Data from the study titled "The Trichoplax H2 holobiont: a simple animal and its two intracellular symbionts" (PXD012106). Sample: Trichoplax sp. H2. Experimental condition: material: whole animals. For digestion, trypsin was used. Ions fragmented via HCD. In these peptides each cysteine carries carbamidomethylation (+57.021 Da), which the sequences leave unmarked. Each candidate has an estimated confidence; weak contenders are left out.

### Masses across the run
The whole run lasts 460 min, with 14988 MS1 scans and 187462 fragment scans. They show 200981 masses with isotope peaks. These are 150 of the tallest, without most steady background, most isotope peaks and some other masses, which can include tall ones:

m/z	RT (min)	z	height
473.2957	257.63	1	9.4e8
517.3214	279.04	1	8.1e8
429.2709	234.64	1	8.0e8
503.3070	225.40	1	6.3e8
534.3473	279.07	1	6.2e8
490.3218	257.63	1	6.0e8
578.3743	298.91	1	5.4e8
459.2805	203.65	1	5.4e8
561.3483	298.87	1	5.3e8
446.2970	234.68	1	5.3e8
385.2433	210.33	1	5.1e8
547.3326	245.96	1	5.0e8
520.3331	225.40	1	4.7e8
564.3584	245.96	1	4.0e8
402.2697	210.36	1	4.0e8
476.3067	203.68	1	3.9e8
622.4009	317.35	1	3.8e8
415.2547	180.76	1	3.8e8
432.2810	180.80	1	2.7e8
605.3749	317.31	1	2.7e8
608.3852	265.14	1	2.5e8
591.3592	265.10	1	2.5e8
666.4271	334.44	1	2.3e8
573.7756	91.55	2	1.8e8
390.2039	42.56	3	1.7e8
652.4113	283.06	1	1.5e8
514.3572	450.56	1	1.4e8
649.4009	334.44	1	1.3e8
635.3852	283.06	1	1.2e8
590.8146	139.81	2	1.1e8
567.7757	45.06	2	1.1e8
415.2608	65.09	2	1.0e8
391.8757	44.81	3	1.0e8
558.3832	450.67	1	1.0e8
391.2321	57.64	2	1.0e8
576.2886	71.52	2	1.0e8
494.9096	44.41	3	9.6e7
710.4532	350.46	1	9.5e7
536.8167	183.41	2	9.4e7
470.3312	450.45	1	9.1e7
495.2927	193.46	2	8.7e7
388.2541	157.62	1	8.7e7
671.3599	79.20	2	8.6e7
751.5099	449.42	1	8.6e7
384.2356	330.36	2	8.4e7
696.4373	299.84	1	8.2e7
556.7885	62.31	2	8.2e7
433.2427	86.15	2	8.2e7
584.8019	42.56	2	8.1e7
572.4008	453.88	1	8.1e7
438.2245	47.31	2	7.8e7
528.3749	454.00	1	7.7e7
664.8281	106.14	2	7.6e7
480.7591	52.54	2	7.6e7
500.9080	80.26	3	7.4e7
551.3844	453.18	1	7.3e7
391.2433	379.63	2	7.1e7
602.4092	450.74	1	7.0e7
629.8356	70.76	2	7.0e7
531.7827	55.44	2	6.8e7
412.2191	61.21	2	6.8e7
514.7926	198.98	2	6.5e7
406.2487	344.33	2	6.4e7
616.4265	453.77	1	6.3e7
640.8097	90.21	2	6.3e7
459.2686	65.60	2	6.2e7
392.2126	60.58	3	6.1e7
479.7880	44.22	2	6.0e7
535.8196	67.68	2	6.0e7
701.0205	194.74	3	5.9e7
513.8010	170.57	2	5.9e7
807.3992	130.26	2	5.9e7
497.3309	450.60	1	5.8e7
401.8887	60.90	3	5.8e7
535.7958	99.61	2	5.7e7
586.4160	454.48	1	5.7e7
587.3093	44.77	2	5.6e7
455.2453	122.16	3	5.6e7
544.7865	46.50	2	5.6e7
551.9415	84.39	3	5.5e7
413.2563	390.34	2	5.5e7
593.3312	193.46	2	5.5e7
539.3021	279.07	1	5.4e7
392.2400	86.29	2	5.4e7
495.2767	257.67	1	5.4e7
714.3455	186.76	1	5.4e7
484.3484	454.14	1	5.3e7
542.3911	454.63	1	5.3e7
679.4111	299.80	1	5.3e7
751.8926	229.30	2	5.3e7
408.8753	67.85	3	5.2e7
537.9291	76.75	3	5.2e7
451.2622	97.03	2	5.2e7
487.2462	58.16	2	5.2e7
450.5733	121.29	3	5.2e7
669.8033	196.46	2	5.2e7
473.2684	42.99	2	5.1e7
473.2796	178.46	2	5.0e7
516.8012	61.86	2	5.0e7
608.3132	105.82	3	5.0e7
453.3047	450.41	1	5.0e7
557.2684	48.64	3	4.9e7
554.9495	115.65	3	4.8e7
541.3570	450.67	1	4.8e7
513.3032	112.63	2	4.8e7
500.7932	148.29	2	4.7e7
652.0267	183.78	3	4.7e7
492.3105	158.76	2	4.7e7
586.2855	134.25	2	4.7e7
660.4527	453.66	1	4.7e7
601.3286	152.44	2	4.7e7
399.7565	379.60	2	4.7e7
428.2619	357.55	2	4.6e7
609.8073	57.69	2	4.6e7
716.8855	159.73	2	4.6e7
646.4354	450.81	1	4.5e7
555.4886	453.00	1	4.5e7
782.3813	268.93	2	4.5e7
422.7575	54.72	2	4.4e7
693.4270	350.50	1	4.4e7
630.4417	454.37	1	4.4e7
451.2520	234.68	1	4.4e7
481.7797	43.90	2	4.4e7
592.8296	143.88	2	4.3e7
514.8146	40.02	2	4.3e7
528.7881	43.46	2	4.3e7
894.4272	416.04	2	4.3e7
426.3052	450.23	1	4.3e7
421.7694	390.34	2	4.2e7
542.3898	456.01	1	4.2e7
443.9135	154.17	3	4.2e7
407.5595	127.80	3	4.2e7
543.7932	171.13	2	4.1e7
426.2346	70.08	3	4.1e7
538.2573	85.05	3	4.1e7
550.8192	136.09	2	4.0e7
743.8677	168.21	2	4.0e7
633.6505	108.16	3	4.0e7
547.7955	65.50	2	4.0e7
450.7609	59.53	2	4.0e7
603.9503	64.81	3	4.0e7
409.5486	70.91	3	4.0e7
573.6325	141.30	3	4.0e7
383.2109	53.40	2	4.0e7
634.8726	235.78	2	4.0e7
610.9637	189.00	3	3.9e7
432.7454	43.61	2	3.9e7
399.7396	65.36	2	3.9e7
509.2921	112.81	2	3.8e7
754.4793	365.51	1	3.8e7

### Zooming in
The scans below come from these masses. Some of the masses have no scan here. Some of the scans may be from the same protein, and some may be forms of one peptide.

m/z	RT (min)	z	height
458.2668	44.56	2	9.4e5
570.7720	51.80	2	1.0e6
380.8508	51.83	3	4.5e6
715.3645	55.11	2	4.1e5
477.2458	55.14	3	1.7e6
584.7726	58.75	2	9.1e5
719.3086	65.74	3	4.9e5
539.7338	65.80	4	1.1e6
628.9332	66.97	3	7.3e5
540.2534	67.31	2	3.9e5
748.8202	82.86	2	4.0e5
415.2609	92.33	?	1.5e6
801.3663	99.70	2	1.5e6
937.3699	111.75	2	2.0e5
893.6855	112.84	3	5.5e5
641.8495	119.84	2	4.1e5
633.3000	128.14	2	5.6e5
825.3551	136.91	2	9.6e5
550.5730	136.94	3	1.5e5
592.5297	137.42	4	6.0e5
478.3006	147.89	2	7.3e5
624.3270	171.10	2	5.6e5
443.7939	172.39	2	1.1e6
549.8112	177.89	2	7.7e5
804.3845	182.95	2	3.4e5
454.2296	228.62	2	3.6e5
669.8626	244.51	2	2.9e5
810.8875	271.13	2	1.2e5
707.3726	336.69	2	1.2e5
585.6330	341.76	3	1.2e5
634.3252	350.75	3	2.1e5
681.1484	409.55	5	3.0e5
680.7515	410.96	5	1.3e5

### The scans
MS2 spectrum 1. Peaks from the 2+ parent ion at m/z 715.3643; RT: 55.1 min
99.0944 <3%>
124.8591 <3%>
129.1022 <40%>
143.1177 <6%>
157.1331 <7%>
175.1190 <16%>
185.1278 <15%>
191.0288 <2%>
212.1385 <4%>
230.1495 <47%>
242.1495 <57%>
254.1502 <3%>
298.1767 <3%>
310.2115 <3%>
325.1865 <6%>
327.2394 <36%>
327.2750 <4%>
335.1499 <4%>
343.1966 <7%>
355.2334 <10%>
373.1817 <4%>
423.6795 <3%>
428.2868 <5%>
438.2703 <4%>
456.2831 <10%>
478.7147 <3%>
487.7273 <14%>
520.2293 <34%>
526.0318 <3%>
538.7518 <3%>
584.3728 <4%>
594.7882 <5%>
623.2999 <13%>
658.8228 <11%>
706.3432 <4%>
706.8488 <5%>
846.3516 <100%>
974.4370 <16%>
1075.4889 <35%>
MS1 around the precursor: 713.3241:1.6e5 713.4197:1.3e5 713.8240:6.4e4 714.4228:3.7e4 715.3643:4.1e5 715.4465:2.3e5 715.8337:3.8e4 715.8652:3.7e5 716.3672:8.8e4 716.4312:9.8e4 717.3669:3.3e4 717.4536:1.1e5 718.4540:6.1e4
Labelled peaks:
y1 +R 175.1190
y2 +C 335.1499
y4 +GQ 520.2293
y7 +PND 846.3516
y7++ 423.6795
y8 +K 974.4370
y8++ 487.7273
y9 +T 1075.4889
y10++ +I 594.7882
y11++ +G 623.2999
y12++ +A 658.8228
b2 +LA 185.1278
b3 +G 242.1495
b4 +I 355.2334
b5 +T 456.2831
b6 +K 584.3728
y8-H2O++ 478.7147
b5-H2O 438.2703
a2 157.1331
a4 327.2394
a5 428.2868
prec-NH3++ 706.8488
TK-H2O internal 212.1385
TK internal 230.1495
AGIT internal 343.1966
Sequence: LAGITKPNDGQCR [99%]

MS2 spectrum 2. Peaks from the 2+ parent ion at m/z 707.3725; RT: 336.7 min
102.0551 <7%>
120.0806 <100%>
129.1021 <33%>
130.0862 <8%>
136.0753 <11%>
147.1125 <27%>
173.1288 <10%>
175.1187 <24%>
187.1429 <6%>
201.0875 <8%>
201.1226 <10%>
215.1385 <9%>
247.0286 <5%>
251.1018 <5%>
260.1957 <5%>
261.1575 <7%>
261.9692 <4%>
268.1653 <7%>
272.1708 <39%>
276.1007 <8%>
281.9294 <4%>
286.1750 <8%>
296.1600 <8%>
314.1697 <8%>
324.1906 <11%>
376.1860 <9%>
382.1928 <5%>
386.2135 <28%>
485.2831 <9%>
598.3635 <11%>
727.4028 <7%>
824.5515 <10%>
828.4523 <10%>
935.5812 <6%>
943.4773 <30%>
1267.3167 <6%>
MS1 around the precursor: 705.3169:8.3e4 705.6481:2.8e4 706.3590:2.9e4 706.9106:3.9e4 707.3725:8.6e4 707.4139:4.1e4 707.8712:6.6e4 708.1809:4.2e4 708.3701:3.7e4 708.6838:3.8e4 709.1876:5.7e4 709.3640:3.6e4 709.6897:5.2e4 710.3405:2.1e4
Labelled peaks:
y1 +R 175.1187
y2 +P 272.1708
y3 +N 386.2135
y4 +V 485.2831
y5 +L 598.3635
y6 +E 727.4028
y7 +T 828.4523
y8 +D 943.4773
b3 +(pyro)-QVL 324.1906
LF internal 261.1575
LFD internal 376.1860
Imm-E 102.0551
Imm-F 120.0806
Sequence: (pyro)-QVLFDTELVNPR [99%]

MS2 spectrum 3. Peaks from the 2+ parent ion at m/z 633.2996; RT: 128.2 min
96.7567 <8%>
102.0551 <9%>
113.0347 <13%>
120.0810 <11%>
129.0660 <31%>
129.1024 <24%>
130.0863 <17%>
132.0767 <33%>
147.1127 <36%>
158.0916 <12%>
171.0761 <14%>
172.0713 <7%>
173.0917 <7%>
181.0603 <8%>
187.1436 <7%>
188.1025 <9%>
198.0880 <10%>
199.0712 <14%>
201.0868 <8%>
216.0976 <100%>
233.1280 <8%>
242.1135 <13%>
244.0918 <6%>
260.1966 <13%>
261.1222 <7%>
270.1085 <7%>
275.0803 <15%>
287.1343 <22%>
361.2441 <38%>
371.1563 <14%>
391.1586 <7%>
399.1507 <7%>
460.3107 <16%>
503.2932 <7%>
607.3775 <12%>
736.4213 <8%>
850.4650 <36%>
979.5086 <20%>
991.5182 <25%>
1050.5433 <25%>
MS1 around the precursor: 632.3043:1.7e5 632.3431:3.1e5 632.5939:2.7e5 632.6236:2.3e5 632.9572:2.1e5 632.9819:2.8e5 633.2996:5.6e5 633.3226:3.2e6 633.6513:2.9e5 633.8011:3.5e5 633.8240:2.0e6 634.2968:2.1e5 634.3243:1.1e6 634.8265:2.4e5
Labelled peaks:
y4 503.2932
y8 991.5182
b2 +NC 275.0803
y1-NH3 158.0916
Sequence: NCPYLDTINR [60%]
Further peaks fit a co-eluting peptide: TNAENEFVTIK, 2+, precursor 633.32. Ions: y1 147.1127, b2 216.0976, y2 260.1966, b3 287.1343, y3 361.2441, y4 460.3107, y5 607.3775, y6 736.4213, y7 850.4650, y8 979.5086, y9 1050.5433

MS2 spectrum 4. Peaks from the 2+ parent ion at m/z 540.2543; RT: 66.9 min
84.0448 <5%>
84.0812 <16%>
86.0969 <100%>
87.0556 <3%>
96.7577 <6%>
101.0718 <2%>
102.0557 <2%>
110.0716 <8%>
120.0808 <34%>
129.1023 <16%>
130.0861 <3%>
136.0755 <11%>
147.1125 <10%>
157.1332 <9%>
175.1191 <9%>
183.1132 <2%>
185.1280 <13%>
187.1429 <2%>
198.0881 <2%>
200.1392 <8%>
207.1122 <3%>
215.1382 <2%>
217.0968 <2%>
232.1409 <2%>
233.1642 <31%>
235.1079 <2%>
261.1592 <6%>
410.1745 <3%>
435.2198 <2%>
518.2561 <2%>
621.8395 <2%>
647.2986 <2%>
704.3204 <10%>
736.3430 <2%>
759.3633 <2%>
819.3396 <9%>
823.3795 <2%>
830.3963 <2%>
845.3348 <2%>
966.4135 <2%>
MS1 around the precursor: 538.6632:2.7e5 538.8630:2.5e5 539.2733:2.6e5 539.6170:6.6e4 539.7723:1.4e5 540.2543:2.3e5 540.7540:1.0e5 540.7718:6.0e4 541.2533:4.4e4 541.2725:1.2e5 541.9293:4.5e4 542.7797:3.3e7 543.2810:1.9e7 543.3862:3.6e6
Labelled peaks:
y1 +K 147.1125
y4 +SNS 435.2198
y6 +PD 647.2986
y7 +G 704.3204
y8 +D 819.3396
y8++ 410.1745
y9 +F 966.4135
b2 +IF 261.1592
y1-H2O 129.1023
y1-NH3 130.0861
a2 233.1642
Imm-K-NH3 84.0812
Imm-L/I 86.0969
Imm-N 87.0556
Imm-F 120.0808
Sequence: IFDGPDSNSK [99%]

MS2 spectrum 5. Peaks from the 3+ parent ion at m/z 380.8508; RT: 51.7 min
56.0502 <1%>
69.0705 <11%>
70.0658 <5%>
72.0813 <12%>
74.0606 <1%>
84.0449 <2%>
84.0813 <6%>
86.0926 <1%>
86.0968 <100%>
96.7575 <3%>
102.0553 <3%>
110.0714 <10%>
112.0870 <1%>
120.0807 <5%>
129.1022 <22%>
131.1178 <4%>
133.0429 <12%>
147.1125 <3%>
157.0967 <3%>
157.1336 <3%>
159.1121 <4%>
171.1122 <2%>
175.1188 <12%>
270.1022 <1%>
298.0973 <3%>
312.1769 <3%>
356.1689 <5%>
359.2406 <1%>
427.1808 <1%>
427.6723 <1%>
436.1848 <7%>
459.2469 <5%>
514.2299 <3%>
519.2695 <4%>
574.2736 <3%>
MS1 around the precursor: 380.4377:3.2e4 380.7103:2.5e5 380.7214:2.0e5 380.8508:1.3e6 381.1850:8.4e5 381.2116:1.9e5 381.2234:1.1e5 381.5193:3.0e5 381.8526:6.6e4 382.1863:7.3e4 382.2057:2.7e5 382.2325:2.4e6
Labelled peaks:
y1 +R 175.1188
y2 +H 312.1769
y3 +F 459.2469
y4 +D 574.2736
y5++ +H 356.1689
y6++ +C 436.1848
y8++ +GV 514.2299
b2 +IG 171.1122
y6-H2O++ 427.1808
y6-NH3++ 427.6723
GV-CO internal 129.1022
GV internal 157.0967
CH-CO internal 270.1022
CH internal 298.0973
Imm-V 72.0813
Imm-L/I 86.0968
Imm-H 110.0714
Imm-R-NH3 112.0870
Imm-F 120.0807
Imm-C(cam) 133.0429
Sequence: IGVCHDFHR [99%]

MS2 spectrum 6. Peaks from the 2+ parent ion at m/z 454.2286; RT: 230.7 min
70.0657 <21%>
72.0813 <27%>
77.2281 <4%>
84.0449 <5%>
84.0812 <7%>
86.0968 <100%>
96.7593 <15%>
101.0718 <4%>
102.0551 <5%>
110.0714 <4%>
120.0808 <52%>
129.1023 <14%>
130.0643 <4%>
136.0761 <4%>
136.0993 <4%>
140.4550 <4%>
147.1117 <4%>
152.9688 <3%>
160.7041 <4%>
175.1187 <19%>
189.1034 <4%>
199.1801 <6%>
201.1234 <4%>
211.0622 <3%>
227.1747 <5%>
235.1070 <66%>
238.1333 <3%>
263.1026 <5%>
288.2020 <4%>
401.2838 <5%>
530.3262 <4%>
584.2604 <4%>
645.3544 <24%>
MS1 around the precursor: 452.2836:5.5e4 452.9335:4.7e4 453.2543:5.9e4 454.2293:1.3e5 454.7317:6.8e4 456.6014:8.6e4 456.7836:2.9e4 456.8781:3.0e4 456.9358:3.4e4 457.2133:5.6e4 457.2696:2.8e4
Labelled peaks: no assignments
Sequence: not identified

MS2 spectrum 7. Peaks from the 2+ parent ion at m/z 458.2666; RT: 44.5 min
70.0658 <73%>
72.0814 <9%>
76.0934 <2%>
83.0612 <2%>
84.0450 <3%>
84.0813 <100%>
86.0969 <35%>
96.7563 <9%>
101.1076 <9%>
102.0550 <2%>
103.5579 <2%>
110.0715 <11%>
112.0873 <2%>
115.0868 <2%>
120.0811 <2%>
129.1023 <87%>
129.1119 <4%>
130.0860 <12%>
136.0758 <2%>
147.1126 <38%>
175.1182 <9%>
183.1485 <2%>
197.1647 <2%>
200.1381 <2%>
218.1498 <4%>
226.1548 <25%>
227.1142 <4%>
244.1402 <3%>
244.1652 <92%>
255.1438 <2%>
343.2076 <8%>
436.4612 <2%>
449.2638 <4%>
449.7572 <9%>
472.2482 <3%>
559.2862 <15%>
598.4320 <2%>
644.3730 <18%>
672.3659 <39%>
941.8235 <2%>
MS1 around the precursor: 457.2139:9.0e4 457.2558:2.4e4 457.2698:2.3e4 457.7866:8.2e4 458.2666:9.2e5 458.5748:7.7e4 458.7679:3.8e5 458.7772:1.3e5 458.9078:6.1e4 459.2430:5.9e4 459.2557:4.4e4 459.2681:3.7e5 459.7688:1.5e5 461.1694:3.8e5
Labelled peaks: no assignments
Sequence: unassigned

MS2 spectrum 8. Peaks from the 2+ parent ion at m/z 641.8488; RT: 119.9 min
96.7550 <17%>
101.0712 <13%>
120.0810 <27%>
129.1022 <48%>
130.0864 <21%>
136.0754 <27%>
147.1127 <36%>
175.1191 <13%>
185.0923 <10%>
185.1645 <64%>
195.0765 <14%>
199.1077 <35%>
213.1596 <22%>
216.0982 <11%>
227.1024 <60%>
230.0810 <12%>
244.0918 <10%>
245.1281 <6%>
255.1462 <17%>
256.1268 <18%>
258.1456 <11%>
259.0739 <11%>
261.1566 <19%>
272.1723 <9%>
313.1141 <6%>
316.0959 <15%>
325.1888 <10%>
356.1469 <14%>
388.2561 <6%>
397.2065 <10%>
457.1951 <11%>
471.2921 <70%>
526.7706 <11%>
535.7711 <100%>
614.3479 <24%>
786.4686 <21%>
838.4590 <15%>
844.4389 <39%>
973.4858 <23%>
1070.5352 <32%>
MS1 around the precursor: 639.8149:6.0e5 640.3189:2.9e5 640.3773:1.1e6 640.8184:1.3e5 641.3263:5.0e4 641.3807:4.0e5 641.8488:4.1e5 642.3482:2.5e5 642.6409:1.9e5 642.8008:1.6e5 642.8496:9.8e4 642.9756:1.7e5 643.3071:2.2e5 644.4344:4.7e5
Labelled peaks:
y1 +K 147.1127
y3 +LQ 388.2561
y5 +PE 614.3479
y7 +ET 844.4389
y8 +E 973.4858
y9 +P 1070.5352
y9++ 535.7711
b2 +VI 213.1596
y1-H2O 129.1022
y1-NH3 130.0864
y2-NH3 258.1456
y9-H2O++ 526.7706
a2 185.1645
TP internal 199.1077
PE internal 227.1024
PEE internal 356.1469
PEET internal 457.1951
Imm-Q 101.0712
Sequence: VIPEETPELQK [99%]

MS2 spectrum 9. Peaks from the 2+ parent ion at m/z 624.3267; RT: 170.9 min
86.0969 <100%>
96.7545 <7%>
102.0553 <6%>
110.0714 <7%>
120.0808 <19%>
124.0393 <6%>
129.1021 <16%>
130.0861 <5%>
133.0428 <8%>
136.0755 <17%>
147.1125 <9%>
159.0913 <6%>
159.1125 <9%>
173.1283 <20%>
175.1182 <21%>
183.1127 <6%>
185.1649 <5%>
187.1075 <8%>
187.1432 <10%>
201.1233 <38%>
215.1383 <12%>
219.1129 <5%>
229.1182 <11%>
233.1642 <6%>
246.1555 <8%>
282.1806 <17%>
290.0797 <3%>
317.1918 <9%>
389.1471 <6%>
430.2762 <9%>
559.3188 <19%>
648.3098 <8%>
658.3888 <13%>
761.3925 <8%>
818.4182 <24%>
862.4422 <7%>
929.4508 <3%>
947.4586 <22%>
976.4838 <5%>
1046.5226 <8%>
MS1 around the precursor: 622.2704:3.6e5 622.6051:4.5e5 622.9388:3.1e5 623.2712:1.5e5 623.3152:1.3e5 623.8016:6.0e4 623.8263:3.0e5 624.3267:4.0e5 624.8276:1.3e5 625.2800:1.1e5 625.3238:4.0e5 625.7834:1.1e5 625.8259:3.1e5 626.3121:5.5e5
Labelled peaks:
y1 +R 175.1182
y2 +A 246.1555
y3 +A 317.1918
y4 +L 430.2762
y5 +E 559.3188
y6 +V 658.3888
y7 +C 818.4182
y8 +E 947.4586
y9 +V 1046.5226
b2 +LS 201.1233
y8-H2O 929.4508
b2-H2O 183.1127
b3-H2O 282.1806
a2 173.1283
SV-CO internal 159.1125
SV internal 187.1075
VE internal 229.1182
EC internal 290.0797
VEC internal 389.1471
Imm-L/I 86.0969
Imm-E 102.0553
Imm-C(cam) 133.0428
Sequence: LSVECVELAAR as its M+1 isotope [90%]

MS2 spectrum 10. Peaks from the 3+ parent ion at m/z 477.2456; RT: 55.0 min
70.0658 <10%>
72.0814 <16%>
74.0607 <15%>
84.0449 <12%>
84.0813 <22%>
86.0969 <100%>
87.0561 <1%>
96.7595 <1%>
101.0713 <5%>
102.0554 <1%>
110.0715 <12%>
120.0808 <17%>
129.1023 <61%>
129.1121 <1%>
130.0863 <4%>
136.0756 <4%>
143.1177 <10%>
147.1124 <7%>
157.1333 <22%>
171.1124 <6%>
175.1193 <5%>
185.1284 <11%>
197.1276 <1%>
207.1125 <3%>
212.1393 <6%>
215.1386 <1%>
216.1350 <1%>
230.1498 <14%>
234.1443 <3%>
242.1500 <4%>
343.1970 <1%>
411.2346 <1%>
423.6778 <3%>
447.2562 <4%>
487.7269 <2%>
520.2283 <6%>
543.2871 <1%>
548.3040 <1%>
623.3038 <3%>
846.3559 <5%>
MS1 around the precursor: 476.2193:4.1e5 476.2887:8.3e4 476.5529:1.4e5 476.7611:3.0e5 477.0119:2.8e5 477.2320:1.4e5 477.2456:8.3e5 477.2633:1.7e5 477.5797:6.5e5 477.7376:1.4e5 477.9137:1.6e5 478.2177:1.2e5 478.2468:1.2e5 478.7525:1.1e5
Same neutral mass as scan 1, at another charge and at about the same time. Shared peaks include that scan's b2, b3, y1, y4, y7, y7++, y8++ and y11++.
Labelled peaks:
y1 +R 175.1193
y4 +GQC 520.2283
y7 +PND 846.3559
y7++ 423.6778
y8++ +K 487.7269
y11++ +GIT 623.3038
b2 +LA 185.1284
b3 +G 242.1500
a2 157.1333
GI-CO internal 143.1177
GI internal 171.1124
IT-H2O internal 197.1276
TK-H2O internal 212.1393
IT internal 215.1386
TK internal 230.1498
AGIT internal 343.1970
Imm-P 70.0658
Imm-T 74.0607
Imm-Q-NH3 84.0449
Imm-K-NH3 84.0813
Imm-L/I 86.0969
Imm-N 87.0561
Imm-Q 101.0713
Imm-R 129.1121
Sequence: LAGITKPNDGQCR [99%]

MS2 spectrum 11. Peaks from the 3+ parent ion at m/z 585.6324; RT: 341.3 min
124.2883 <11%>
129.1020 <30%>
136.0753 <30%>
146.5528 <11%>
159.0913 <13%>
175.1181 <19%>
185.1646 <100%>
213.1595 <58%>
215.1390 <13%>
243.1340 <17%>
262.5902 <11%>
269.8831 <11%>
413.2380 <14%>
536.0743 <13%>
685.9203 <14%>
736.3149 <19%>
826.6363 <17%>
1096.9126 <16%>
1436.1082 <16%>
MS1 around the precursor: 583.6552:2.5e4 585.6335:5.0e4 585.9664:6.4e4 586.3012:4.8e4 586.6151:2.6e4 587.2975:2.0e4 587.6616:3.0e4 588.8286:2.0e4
Labelled peaks: no assignments
Sequence: no reliable match

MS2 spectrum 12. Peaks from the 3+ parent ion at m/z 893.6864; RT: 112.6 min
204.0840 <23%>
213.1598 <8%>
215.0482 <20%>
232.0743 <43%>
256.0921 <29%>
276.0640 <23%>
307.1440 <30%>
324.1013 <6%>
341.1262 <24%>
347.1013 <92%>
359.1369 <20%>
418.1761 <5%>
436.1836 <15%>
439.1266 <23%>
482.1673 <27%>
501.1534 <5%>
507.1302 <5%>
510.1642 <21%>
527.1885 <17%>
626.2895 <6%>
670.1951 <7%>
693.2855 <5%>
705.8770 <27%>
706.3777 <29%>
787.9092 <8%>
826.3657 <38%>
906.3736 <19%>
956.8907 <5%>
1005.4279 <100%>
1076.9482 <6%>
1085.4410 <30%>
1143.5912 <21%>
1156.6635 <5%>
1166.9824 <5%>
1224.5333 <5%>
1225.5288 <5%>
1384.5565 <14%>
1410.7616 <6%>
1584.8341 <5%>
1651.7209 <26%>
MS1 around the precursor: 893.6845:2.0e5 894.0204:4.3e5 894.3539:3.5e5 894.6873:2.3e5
Labelled peaks:
y2 +CK 307.1440
y3 +E 436.1836
y10 1224.5333
y11 +C 1384.5565
y14 +PGI 1651.7209
y14++ 826.3657
y15++ +C 906.3736
y16++ +T 956.8907
y17++ +P 1005.4279
y18++ +C 1085.4410
y19++ +Y 1166.9824
b2 +AC 232.0743
b3 +D 347.1013
b4 +Y 510.1642
b5 +C 670.1951
y3-H2O 418.1761
y18-NH3++ 1076.9482
a2 204.0840
a4 482.1673
CD internal 276.0640
YC internal 324.1013
CPT-H2O internal 341.1262
CPT internal 359.1369
CDY internal 439.1266
y10 isotope 1225.5288
Sequence: ACDYCPTCPGICSANKECVECK [99%]

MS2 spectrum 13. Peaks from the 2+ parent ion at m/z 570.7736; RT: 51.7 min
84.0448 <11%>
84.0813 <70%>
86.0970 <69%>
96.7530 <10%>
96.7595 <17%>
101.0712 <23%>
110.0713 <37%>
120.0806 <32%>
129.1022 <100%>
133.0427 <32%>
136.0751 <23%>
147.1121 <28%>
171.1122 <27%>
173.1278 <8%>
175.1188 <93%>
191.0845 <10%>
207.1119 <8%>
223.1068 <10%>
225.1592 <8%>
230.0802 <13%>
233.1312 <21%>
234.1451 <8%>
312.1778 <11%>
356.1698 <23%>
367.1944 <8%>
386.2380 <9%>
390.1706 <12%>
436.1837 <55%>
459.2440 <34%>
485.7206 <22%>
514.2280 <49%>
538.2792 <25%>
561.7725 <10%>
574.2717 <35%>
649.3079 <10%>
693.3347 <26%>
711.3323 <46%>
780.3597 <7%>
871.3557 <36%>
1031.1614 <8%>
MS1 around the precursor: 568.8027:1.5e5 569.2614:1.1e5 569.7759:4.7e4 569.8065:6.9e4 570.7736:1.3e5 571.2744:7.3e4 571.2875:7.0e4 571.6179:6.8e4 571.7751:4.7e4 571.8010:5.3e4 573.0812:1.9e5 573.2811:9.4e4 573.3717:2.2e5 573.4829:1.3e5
Same neutral mass as scan 5, in a different charge state and at about the same time. The peaks in common include that scan's b2, y1, y2, y3, y4, y5++, y6++ and y8++.
Labelled peaks:
y1 +R 175.1188
y2 +H 312.1778
y3 +F 459.2440
y4 +D 574.2717
y5 +H 711.3323
y5++ 356.1698
y6 +C 871.3557
y6++ 436.1837
y7++ +V 485.7206
y8++ +G 514.2280
b2 +IG 171.1122
prec-H2O++ 561.7725
Imm-L/I 86.0970
Imm-H 110.0713
Imm-F 120.0806
Imm-C(cam) 133.0427
Sequence: IGVCHDFHR [99%]

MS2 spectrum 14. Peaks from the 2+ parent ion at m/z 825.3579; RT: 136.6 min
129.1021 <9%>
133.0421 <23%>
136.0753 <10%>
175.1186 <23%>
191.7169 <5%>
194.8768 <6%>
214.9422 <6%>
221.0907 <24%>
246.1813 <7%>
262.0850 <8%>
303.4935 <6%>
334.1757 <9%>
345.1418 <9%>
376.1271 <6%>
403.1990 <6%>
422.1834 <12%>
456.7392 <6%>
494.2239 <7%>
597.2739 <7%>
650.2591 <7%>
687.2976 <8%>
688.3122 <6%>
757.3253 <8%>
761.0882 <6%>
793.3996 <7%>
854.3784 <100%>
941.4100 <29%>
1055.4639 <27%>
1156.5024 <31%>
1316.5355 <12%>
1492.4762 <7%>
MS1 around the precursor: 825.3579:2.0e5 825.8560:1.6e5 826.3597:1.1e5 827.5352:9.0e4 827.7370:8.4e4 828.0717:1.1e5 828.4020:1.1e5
Labelled peaks:
y1 +R 175.1186
y3 +SC 422.1834
y6 +STF 757.3253
y7 +P 854.3784
y8 +S 941.4100
y9 +N 1055.4639
y10 +T 1156.5024
y11 +C 1316.5355
b2 +YG 221.0907
b3 +I 334.1757
y11-NH3++ 650.2591
CT internal 262.0850
CTN internal 376.1271
Imm-C(cam) 133.0421
Imm-Y 136.0753
Sequence: YGICTNSPSTFSCR [99%]

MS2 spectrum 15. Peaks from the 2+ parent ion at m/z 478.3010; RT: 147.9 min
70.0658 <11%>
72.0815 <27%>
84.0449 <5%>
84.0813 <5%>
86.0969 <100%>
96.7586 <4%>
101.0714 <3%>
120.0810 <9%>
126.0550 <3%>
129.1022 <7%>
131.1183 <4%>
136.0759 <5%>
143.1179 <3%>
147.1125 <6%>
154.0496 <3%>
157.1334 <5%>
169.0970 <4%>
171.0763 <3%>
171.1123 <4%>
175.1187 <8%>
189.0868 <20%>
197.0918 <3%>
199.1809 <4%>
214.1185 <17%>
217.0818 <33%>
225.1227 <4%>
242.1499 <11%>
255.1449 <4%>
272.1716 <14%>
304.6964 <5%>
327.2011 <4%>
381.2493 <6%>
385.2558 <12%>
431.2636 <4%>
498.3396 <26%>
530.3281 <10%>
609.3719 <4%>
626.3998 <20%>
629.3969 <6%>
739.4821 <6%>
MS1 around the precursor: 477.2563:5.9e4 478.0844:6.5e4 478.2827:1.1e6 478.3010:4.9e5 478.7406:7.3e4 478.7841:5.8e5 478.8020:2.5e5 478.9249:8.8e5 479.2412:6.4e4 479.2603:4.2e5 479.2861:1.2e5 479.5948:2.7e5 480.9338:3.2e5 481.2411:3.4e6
Labelled peaks:
y1 +K 147.1125
y4 +GNL 431.2636
y5 +V 530.3281
y6 +V 629.3969
b2 +VN 214.1185
b3 +L 327.2011
y1-H2O 129.1022
b2-NH3 197.0918
Imm-V 72.0815
Imm-K-NH3 84.0813
Imm-L/I 86.0969
Sequence: VNLVVGNLK [99%]
Further peaks fit a co-eluting peptide: SEIQILPR, 2+, precursor 478.28. Ions: y1 175.1187, b2 217.0818, y2 272.1716, y3 385.2558, y4 498.3396, y5 626.3998, y6 739.4821

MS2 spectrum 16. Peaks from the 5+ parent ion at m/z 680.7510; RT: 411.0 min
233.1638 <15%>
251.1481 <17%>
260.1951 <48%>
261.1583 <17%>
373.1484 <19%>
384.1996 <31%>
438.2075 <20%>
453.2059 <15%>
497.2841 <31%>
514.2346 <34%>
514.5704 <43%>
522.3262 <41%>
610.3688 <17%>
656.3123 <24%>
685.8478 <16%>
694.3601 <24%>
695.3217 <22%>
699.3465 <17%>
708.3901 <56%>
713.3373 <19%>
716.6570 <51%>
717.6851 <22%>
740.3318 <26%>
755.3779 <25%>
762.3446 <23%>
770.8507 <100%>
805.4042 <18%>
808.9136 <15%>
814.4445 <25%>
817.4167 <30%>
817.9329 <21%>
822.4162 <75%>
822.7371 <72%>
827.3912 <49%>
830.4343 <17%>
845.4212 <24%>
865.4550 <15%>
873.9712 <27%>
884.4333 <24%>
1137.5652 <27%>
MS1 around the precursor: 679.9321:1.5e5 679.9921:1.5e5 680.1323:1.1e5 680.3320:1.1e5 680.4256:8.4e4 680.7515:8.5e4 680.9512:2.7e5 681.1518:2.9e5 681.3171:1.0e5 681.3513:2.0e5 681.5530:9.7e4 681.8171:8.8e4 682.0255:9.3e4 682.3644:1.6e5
Labelled peaks:
y2 +LK 260.1951
y4 +YV 522.3262
y6 +GE 708.3901
y10 1137.5652
y12++ +HI 694.3601
y15++ +IFV 873.9712
b4 438.2075
b7 +GFI 755.3779
b12++ 656.3123
b13++ +N 713.3373
b14++ +D 770.8507
b14+++ 514.2346
b15++ +L 827.3912
y7-NH3 805.4042
y12-NH3++ 685.8478
y14-NH3++ 808.9136
b8-H2O 865.4550
b14-NH3++ 762.3446
FI-CO internal 233.1638
HI internal 251.1481
FI internal 261.1583
FVH internal 384.1996
HISD internal 453.2059
IFVH internal 497.2841
b14+++ isotope 514.5704
Sequence: DKGHGFIKPEDSNDLIFVHISDINGEYVLK [90%]

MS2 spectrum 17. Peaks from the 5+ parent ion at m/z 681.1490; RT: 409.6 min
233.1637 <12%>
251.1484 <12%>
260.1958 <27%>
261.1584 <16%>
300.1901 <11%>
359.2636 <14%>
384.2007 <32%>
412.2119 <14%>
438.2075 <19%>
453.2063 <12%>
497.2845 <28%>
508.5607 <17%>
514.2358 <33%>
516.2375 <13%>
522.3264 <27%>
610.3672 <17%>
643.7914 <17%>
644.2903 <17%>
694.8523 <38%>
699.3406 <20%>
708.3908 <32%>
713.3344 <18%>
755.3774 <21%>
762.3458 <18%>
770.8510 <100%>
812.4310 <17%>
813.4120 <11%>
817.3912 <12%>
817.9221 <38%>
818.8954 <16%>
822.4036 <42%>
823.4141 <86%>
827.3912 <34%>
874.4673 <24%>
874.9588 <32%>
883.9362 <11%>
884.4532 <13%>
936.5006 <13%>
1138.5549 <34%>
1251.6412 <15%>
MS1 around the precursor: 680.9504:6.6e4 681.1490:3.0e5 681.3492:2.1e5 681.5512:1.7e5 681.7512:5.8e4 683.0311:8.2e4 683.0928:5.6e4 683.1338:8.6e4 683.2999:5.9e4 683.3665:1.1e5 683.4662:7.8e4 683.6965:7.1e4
Labelled peaks:
y2 +LK 260.1958
y3 +V 359.2636
y4 +Y 522.3264
y6 +GE 708.3908
y7 +N(deam) 823.4141
y7++ 412.2119
y8 +I 936.5006
y10 +SD 1138.5549
y11 +I 1251.6412
y12++ +H 694.8523
y14++ +FV 817.9221
y15++ +I 874.4673
b4 438.2075
b7 +GFI 755.3774
b13++ 713.3344
b14++ +D 770.8510
b14+++ 514.2358
b15++ +L 827.3912
b16++ +I 883.9362
b22+++ 822.4036
b14-NH3++ 762.3458
FI-CO internal 233.1637
HI internal 251.1484
FI internal 261.1584
FVH internal 384.2007
HISD internal 453.2063
IFVH internal 497.2845
Sequence: DKGHGFIKPEDSNDLIFVHISDIN(deam)GEYVLK as its M+1 isotope [90%]

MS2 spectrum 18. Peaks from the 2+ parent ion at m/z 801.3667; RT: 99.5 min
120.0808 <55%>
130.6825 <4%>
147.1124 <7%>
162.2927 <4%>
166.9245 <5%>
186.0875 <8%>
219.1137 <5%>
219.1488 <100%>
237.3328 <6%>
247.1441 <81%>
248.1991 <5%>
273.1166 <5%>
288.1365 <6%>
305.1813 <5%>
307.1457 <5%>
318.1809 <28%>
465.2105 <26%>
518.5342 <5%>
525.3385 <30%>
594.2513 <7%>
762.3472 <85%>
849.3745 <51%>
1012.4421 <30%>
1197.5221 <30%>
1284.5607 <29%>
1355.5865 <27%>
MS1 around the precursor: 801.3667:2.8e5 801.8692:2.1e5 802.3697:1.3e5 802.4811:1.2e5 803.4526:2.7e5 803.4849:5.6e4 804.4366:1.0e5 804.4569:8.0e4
Labelled peaks:
y1 +K 147.1124
y3 +SA 305.1813
y4 +C 465.2105
y5 +E 594.2513
y7 +PA 762.3472
y8 +S 849.3745
y9 +Y 1012.4421
y11 +GQ 1197.5221
y12 +S 1284.5607
y13 +A 1355.5865
b2 +VF 247.1441
b3 +A 318.1809
a2 219.1488
GQ internal 186.0875
FA internal 219.1137
SGQ internal 273.1166
Imm-F 120.0808
Sequence: VFASGQYSPAECSAK [99%]

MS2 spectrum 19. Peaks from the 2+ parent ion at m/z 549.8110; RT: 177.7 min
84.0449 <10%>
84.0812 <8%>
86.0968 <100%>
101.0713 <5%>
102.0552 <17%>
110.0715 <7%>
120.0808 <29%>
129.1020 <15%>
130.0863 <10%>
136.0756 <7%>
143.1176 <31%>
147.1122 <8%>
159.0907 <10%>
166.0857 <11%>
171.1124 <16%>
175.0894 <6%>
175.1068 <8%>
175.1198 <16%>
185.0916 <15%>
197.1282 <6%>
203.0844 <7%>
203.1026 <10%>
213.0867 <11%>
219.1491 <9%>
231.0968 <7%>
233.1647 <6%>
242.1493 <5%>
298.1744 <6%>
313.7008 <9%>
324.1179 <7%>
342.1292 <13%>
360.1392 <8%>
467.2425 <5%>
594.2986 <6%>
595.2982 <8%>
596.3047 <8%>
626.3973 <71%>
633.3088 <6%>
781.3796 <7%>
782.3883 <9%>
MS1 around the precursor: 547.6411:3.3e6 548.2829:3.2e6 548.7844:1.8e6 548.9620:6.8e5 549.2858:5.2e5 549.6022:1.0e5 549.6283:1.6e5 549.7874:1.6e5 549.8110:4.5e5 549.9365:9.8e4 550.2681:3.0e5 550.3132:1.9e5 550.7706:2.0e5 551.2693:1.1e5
Labelled peaks:
y1 +R 175.1198
y5 626.3973
y5++ 313.7008
b2 +ET 231.0968
b3 +E 360.1392
b2-H2O 213.0867
b3-H2O 342.1292
a1 102.0552
a2 203.1026
LQ internal 242.1493
Imm-E-H2O 84.0449
Imm-L/I 86.0968
Imm-Q 101.0713
Sequence: ETEIPLQLR [99%]

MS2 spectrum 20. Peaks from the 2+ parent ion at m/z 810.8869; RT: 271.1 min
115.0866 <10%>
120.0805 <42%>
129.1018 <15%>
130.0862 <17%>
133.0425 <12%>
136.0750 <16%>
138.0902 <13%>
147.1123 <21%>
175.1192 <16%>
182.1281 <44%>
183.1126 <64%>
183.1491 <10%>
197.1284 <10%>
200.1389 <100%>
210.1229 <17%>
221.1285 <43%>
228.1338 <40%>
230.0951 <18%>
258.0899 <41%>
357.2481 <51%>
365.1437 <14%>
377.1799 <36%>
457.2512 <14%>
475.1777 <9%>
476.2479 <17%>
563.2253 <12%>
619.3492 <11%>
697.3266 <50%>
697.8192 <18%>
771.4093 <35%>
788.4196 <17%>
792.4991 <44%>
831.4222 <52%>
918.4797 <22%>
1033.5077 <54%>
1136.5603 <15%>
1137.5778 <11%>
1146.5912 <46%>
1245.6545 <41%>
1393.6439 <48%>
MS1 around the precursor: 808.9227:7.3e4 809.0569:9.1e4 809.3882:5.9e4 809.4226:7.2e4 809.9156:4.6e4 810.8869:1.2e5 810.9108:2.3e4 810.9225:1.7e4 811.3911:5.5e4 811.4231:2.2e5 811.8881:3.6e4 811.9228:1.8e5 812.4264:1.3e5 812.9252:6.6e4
Labelled peaks:
y1 +K 147.1123
y3 +PL 357.2481
y5 +FD 619.3492
y7 +PD 831.4222
y10 +TGF 1136.5603
y12 +PC 1393.6439
y12++ 697.3266
b2 +QV 228.1338
y1-H2O 129.1018
y1-NH3 130.0862
b2-H2O 210.1229
a2 200.1389
PDFD internal 475.1777
PCTGF internal 563.2253
Imm-F 120.0805
Imm-C(cam) 133.0425
Sequence: QVPCTGFPDFDPLK [90%]
Further peaks fit a co-eluting peptide: TFQVLDFGSGIGGPAR, 2+, precursor 811.42. Ions: y1 175.1192, b3 377.1799, y5 457.2512, b4 476.2479, y9 771.4093, y10 918.4797, y11 1033.5077, y12 1146.5912, y13 1245.6545

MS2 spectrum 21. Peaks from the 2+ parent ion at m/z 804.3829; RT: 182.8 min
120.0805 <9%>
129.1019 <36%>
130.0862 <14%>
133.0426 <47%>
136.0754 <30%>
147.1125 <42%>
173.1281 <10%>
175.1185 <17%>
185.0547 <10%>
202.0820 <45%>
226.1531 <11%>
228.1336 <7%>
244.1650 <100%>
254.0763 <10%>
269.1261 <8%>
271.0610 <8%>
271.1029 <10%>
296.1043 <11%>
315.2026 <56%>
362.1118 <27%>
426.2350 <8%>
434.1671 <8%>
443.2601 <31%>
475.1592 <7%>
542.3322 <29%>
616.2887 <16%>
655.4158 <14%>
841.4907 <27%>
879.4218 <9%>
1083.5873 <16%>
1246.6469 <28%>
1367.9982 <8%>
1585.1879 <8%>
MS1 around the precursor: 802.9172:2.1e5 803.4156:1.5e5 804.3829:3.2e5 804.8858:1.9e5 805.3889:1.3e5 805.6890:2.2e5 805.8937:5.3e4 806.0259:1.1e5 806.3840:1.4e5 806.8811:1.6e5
Labelled peaks:
y1 +K 147.1125
y2 +P 244.1650
y3 +A 315.2026
y4 +Q 443.2601
y5 +V 542.3322
y6 +L 655.4158
y7 +W 841.4907
y9 +NQ 1083.5873
y10 +Y 1246.6469
b2 +SN 202.0820
b3 +C 362.1118
y1-H2O 129.1019
y1-NH3 130.0862
y2-H2O 226.1531
y4-NH3 426.2350
b2-NH3 185.0547
VQ internal 228.1336
Imm-C(cam) 133.0426
Imm-Y 136.0754
Sequence: SNCYNQWLVQAPK [99%]

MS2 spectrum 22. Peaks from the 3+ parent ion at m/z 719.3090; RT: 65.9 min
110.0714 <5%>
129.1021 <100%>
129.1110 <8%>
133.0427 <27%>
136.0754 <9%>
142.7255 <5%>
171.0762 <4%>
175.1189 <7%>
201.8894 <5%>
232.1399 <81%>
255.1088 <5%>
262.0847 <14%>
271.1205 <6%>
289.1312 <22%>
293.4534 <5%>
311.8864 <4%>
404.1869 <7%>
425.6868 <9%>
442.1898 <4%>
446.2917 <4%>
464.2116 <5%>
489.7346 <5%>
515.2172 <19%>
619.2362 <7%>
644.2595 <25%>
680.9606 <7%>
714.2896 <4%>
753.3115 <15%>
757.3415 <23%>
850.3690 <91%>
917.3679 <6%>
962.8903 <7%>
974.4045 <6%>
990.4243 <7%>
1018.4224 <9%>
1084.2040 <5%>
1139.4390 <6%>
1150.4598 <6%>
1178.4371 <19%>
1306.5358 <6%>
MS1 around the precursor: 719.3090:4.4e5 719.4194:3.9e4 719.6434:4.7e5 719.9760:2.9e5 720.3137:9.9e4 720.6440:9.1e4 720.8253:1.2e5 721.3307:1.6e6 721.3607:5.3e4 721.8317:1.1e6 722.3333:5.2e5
Labelled peaks:
y1 +R 175.1189
y2 +G 232.1399
y4 +GD 404.1869
y7 +GYE 753.3115
y8 +P 850.3690
y8++ 425.6868
y9++ +K 489.7346
y18+++ 680.9606
b5 515.2172
b6 +E 644.2595
b7 +I 757.3415
b8 +C 917.3679
b9 +T 1018.4224
b10 +C 1178.4371
b11 +K 1306.5358
b17++ 962.8903
b2-NH3 255.1088
a9 990.4243
a10 1150.4598
CT internal 262.0847
CK internal 289.1312
PGYEGD internal 619.2362
Imm-C(cam) 133.0427
Imm-Y 136.0754
Sequence: DRAGDEICTCKPGYEGDGR [99%]

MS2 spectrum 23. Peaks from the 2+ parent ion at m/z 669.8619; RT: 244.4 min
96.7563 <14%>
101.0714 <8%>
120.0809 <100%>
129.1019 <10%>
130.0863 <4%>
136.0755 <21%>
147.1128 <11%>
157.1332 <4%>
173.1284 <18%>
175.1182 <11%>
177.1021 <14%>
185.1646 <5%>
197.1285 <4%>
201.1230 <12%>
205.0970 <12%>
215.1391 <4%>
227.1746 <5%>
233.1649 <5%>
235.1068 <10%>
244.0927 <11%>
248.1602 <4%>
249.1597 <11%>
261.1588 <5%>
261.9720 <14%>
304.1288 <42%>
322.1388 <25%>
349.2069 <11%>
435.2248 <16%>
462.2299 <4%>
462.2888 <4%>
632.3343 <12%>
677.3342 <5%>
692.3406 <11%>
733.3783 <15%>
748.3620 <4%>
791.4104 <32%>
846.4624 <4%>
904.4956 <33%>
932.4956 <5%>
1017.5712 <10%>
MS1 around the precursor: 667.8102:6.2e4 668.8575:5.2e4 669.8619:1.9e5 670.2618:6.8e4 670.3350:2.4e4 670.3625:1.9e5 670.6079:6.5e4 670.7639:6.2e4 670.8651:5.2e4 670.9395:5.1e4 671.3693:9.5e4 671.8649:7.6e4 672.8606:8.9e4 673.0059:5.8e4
Labelled peaks:
y1 +K 147.1128
y2 +T 248.1602
y3 +T 349.2069
y4 +I 462.2888
y6 +DD 692.3406
y7 +V 791.4104
y8 +I 904.4956
y9 +L 1017.5712
b3 +SSF 322.1388
b4 +L 435.2248
y1-H2O 129.1019
y1-NH3 130.0863
b3-H2O 304.1288
IT-H2O internal 197.1285
IT internal 215.1391
LI internal 227.1746
FL-CO internal 233.1649
SF internal 235.1068
FL internal 261.1588
Imm-F 120.0809
Sequence: SSFLIVDDITTK [99%]

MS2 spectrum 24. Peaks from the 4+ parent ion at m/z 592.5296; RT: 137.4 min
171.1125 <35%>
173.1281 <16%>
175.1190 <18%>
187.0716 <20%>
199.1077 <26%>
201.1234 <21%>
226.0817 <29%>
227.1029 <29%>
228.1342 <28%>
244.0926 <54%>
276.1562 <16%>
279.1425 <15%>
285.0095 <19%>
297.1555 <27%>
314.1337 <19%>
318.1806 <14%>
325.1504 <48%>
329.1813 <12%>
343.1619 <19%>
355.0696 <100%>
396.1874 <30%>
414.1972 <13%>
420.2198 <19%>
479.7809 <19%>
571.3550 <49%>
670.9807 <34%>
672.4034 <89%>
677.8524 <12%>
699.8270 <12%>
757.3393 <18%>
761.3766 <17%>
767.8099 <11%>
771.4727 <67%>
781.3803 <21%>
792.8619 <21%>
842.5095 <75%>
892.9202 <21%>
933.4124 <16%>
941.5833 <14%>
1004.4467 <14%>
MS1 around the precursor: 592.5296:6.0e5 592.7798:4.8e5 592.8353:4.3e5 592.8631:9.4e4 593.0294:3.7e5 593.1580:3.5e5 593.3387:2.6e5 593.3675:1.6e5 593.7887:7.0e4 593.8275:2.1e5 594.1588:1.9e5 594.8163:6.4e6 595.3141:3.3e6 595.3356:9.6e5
Labelled peaks:
y1 +R 175.1190
y4 +GTS 420.2198
y5++ +H 279.1425
y7 +GF 761.3766
y9 +GD 933.4124
y10 +A 1004.4467
y14++ 699.8270
y15++ +N(deam) 757.3393
y16++ +A 792.8619
y18++ +SL 892.9202
y20+++ +PE 670.9807
b2 +AV 171.1125
b3 +G 228.1342
AN(deam)G internal 244.0926
PES internal 314.1337
SLAG internal 329.1813
Sequence: AVGEPESLAN(deam)GHSLAGDGFHGTSR [98%]

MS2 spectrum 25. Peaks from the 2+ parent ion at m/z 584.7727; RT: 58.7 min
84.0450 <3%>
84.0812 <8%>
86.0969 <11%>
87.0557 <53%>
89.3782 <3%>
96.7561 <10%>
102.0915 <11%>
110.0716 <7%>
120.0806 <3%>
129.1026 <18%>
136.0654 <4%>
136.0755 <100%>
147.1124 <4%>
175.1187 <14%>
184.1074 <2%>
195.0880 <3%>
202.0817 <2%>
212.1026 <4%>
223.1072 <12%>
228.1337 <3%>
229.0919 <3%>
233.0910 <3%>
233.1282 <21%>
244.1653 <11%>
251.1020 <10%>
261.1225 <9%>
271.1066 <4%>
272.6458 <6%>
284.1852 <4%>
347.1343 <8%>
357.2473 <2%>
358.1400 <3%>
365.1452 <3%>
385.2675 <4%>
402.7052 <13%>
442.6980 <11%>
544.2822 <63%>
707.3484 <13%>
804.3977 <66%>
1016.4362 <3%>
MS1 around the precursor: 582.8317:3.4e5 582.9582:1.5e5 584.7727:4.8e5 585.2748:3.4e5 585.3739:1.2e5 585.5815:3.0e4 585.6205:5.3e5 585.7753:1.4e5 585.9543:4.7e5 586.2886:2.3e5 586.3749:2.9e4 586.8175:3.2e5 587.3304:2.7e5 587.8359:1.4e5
Labelled peaks:
y1 +R 175.1187
y5 544.2822
y5++ 272.6458
y6 +Y 707.3484
y7 +P 804.3977
y7++ 402.7052
b2 +YS 251.1020
b3 +N 365.1452
b2-H2O 233.0910
b3-H2O 347.1343
a2 223.1072
NP-CO internal 184.1074
SN internal 202.0817
NP internal 212.1026
PY-CO internal 233.1282
PY internal 261.1225
Imm-N 87.0557
Imm-Y 136.0755
Sequence: YSNPYPSNAR [99%]

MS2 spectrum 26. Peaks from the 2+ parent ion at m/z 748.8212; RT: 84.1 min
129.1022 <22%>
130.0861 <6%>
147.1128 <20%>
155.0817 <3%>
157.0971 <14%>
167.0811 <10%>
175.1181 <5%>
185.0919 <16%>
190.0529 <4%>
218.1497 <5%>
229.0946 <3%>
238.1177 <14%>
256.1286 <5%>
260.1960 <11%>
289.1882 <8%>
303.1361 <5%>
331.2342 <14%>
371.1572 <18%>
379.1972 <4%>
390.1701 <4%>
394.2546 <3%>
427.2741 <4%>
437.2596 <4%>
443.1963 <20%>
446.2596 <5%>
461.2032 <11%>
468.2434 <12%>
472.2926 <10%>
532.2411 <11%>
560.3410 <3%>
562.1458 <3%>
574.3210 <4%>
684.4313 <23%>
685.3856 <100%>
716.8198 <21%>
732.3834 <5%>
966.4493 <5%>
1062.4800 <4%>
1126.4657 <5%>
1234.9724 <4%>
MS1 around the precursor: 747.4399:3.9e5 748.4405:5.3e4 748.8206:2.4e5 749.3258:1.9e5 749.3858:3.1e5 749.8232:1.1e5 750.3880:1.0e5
Labelled peaks: no assignments
Sequence: unknown

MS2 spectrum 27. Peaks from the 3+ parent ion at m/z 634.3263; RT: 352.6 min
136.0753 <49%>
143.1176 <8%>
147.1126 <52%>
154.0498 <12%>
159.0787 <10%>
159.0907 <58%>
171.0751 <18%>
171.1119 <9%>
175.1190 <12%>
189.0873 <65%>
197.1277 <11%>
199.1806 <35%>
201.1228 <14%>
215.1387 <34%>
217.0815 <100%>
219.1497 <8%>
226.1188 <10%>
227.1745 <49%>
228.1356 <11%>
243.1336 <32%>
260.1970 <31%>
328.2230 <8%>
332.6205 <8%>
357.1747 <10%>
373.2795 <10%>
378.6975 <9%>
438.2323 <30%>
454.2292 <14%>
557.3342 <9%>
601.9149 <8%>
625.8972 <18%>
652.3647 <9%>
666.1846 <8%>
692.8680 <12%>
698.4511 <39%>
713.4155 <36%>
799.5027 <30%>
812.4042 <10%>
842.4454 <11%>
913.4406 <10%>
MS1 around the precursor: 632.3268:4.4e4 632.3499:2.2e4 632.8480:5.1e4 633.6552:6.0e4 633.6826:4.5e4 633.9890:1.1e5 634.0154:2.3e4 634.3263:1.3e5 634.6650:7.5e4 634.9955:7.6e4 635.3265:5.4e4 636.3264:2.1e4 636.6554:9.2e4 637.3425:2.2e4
Labelled peaks: no assignments
Sequence: unassigned

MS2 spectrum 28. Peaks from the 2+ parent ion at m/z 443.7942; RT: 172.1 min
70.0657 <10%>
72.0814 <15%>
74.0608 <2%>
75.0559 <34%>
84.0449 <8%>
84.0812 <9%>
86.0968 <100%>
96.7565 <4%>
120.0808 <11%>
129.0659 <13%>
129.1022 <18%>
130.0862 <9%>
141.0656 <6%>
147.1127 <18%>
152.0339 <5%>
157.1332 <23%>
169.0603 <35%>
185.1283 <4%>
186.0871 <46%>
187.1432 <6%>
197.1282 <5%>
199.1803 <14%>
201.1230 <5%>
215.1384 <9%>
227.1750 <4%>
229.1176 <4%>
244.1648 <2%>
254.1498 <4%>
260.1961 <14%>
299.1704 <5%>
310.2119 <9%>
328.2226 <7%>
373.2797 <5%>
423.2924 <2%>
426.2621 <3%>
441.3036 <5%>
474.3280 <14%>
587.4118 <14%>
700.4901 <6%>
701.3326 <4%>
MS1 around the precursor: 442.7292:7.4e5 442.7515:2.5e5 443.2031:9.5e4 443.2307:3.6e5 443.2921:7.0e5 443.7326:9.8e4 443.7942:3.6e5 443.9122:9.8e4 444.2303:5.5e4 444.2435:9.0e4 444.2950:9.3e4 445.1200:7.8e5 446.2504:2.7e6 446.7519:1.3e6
Labelled peaks:
y1 +K 147.1127
y2 +L 260.1961
y3 +L 373.2797
y4 +T 474.3280
y5 +I 587.4118
y6 +I 700.4901
b2 +GQ 186.0871
b3 +I 299.1704
y1-H2O 129.1022
y1-NH3 130.0862
b2-NH3 169.0603
IT-CO internal 187.1432
IT-H2O internal 197.1282
II-CO internal 199.1803
IT internal 215.1384
II internal 227.1750
IIT-H2O internal 310.2119
IIT internal 328.2226
IITL internal 441.3036
Imm-T 74.0608
Imm-Q-NH3 84.0449
Imm-K-NH3 84.0812
Imm-L/I 86.0968
Sequence: GQIITLLK as its M+1 isotope [90%]

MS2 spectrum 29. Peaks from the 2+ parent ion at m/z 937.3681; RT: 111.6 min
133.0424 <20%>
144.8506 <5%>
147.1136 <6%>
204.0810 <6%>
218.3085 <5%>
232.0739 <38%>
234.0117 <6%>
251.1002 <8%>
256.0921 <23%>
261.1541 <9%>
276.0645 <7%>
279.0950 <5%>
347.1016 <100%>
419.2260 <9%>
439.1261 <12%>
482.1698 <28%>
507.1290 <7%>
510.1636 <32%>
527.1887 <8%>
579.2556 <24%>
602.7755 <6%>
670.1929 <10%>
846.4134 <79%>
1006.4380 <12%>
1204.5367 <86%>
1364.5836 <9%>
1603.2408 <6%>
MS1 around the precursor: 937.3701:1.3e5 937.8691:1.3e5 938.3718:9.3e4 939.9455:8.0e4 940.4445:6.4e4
Compared with scan 12, this peptide measures about 805.32 Da lighter. The peaks in common include scan 12's b2, b3, b4 and b5. Shifted by that mass, divided by the ion's charge: scan 12's y10 to 419.2260 (y4 here), y14 to 846.4134 (y8 here), y17++ to 602.7755 (y11++ here).
Labelled peaks:
y1 +K 147.1136
y2 +N 261.1541
y4 +SA 419.2260
y5 +C 579.2556
y8 +PGI 846.4134
y9 +C 1006.4380
y11 +PT 1204.5367
y11++ 602.7755
y12 +C 1364.5836
b2 +AC 232.0739
b3 +D 347.1016
b4 +Y 510.1636
b5 +C 670.1929
a2 204.0810
a4 482.1698
DY-CO internal 251.1002
CD internal 276.0645
DY internal 279.0950
CDY internal 439.1261
Imm-C(cam) 133.0424
Sequence: ACDYCPTCPGICSANK [99%]

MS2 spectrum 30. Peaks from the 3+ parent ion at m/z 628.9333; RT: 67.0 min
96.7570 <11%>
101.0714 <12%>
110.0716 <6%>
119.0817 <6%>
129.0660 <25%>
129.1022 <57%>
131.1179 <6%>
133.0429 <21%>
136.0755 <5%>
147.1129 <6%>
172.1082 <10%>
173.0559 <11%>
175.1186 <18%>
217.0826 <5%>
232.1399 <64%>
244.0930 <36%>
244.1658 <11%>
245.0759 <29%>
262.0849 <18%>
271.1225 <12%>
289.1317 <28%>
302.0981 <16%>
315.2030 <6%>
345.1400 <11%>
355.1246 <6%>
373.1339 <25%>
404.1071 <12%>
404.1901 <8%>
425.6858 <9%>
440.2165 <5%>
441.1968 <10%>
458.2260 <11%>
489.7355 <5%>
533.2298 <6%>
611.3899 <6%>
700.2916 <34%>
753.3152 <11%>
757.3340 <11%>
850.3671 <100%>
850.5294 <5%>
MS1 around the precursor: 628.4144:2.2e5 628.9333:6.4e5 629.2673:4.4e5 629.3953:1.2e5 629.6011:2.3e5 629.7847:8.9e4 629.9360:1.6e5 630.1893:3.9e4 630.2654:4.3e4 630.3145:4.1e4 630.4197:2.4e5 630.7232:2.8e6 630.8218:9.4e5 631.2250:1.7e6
Relative to scan 22, this peptide measures about 271.13 Da lighter. Recurring here: scan 22's y1, y2, y4, y7, y8, y8++ and y9++. Shifted by that mass: that scan's b5 to 244.0930 (b3 here), b6 to 373.1339 (b4 here).
Labelled peaks:
y1 +R 175.1186
y2 +G 232.1399
y4 +GD 404.1901
y5 +E 533.2298
y7 +GY 753.3152
y8 +P 850.3671
y8++ 425.6858
y9++ +K 489.7355
y12++ +CTC 700.2916
b2 +AG 129.0660
b3 +D 244.0930
b4 +E 373.1339
b4-H2O 355.1246
a2 101.0714
a4 345.1400
GD internal 173.0559
DE-CO internal 217.0826
DE internal 245.0759
CT internal 262.0849
CK internal 289.1317
GDE internal 302.0981
Imm-C(cam) 133.0429
Imm-Y 136.0755
Sequence: AGDEICTCKPGYEGDGR [99%]

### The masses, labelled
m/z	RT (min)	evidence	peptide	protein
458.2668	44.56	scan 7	unassigned	-
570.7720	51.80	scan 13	IGVCHDFHR	CSD domain-containing protein (B3RN06)
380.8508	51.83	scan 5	IGVCHDFHR	CSD domain-containing protein (B3RN06)
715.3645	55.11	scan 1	LAGITKPNDGQCR	Integrin beta (B3RT93)
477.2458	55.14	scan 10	LAGITKPNDGQCR	Integrin beta (B3RT93)
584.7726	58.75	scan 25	YSNPYPSNAR	CUB domain-containing protein (B3RMB5)
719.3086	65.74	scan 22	DRAGDEICTCKPGYEGDGR	Nidogen-1 (B3S0C6)
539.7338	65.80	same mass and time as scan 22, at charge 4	DRAGDEICTCKPGYEGDGR	Nidogen-1 (B3S0C6)
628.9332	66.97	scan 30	AGDEICTCKPGYEGDGR	Nidogen-1 (B3S0C6)
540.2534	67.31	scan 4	IFDGPDSNSK	CUB domain-containing protein (B3RMB5)
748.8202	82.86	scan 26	unassigned	-
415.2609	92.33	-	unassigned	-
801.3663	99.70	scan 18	VFASGQYSPAECSAK	Integrin beta (B3RT93)
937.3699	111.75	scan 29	ACDYCPTCPGICSANK	Integrin beta (B3RT93)
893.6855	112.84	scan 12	ACDYCPTCPGICSANKECVECK	Integrin beta (B3RT93)
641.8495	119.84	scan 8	VIPEETPELQK	Ubiquitin carboxyl-terminal hydrolase 39 (B3S4P2)
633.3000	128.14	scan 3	NCPYLDTINR (uncertain)	Ubiquitin carboxyl-terminal hydrolase 39 (B3S4P2), if the peptide is right
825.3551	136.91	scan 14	YGICTNSPSTFSCR	Nidogen-1 (B3S0C6)
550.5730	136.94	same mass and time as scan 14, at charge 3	YGICTNSPSTFSCR	Nidogen-1 (B3S0C6)
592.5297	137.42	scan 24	AVGEPESLAN(deam)GHSLAGDGFHGTSR	Nidogen-1 (B3S0C6)
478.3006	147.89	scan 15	VNLVVGNLK	Nidogen-1 (B3S0C6)
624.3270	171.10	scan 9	LSVECVELAAR as its M+1 isotope	Epidermal growth factor receptor substrate 15-like 1 (B3S3V2)
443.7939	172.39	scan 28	GQIITLLK as its M+1 isotope	SH3 domain-containing protein (B3RW62)
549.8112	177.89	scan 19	ETEIPLQLR	Cytochrome P450 (B3RU59)
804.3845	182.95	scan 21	SNCYNQWLVQAPK	CUB domain-containing protein (B3RMB5)
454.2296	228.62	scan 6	unassigned	-
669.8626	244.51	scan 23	SSFLIVDDITTK	Cytochrome P450 (B3RU59)
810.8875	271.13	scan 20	QVPCTGFPDFDPLK	Integrin beta (B3RT93)
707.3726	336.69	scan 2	(pyro)-QVLFDTELVNPR	Nidogen-1 (B3S0C6)
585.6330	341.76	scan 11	unassigned	-
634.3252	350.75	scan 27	unassigned	-
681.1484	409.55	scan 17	DKGHGFIKPEDSNDLIFVHISDIN(deam)GEYVLK as its M+1 isotope	CSD domain-containing protein (B3RN06)
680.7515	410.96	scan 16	DKGHGFIKPEDSNDLIFVHISDINGEYVLK	CSD domain-containing protein (B3RN06)

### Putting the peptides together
- Scans 1, 10, 12, 18, 20 and 29: 5 peptides of Integrin beta (TRIADDRAFT_54882, B3RT93, Trichoplax adhaerens). These scans cover residues 182-195, 276-288 and 553-589 of its 776 residues.
- Scans 2, 14, 15, 22, 24 and 30: 6 peptides of Nidogen-1 (TRIADDRAFT_57765, B3S0C6, Trichoplax adhaerens). These scans cover residues 351-374, 656-674, 780-793, 952-963 and 997-1005 of its 1140 residues.
- Scans 4, 21 and 25: 3 peptides of CUB domain-containing protein (TRIADDRAFT_53888, B3RMB5, Trichoplax adhaerens). These scans cover residues 14-23, 145-157 and 184-193 of its 313 residues.
- Scans 5, 13, 16 and 17: 2 peptides of CSD domain-containing protein (TRIADDRAFT_20474, B3RN06, Trichoplax adhaerens). These scans cover residues 40-78 of its 116 residues.
- Scans 19 and 23: 2 peptides of Cytochrome P450 (TRIADDRAFT_24634, B3RU59, Trichoplax adhaerens). These scans cover residues 126-137 and 439-447 of its 466 residues.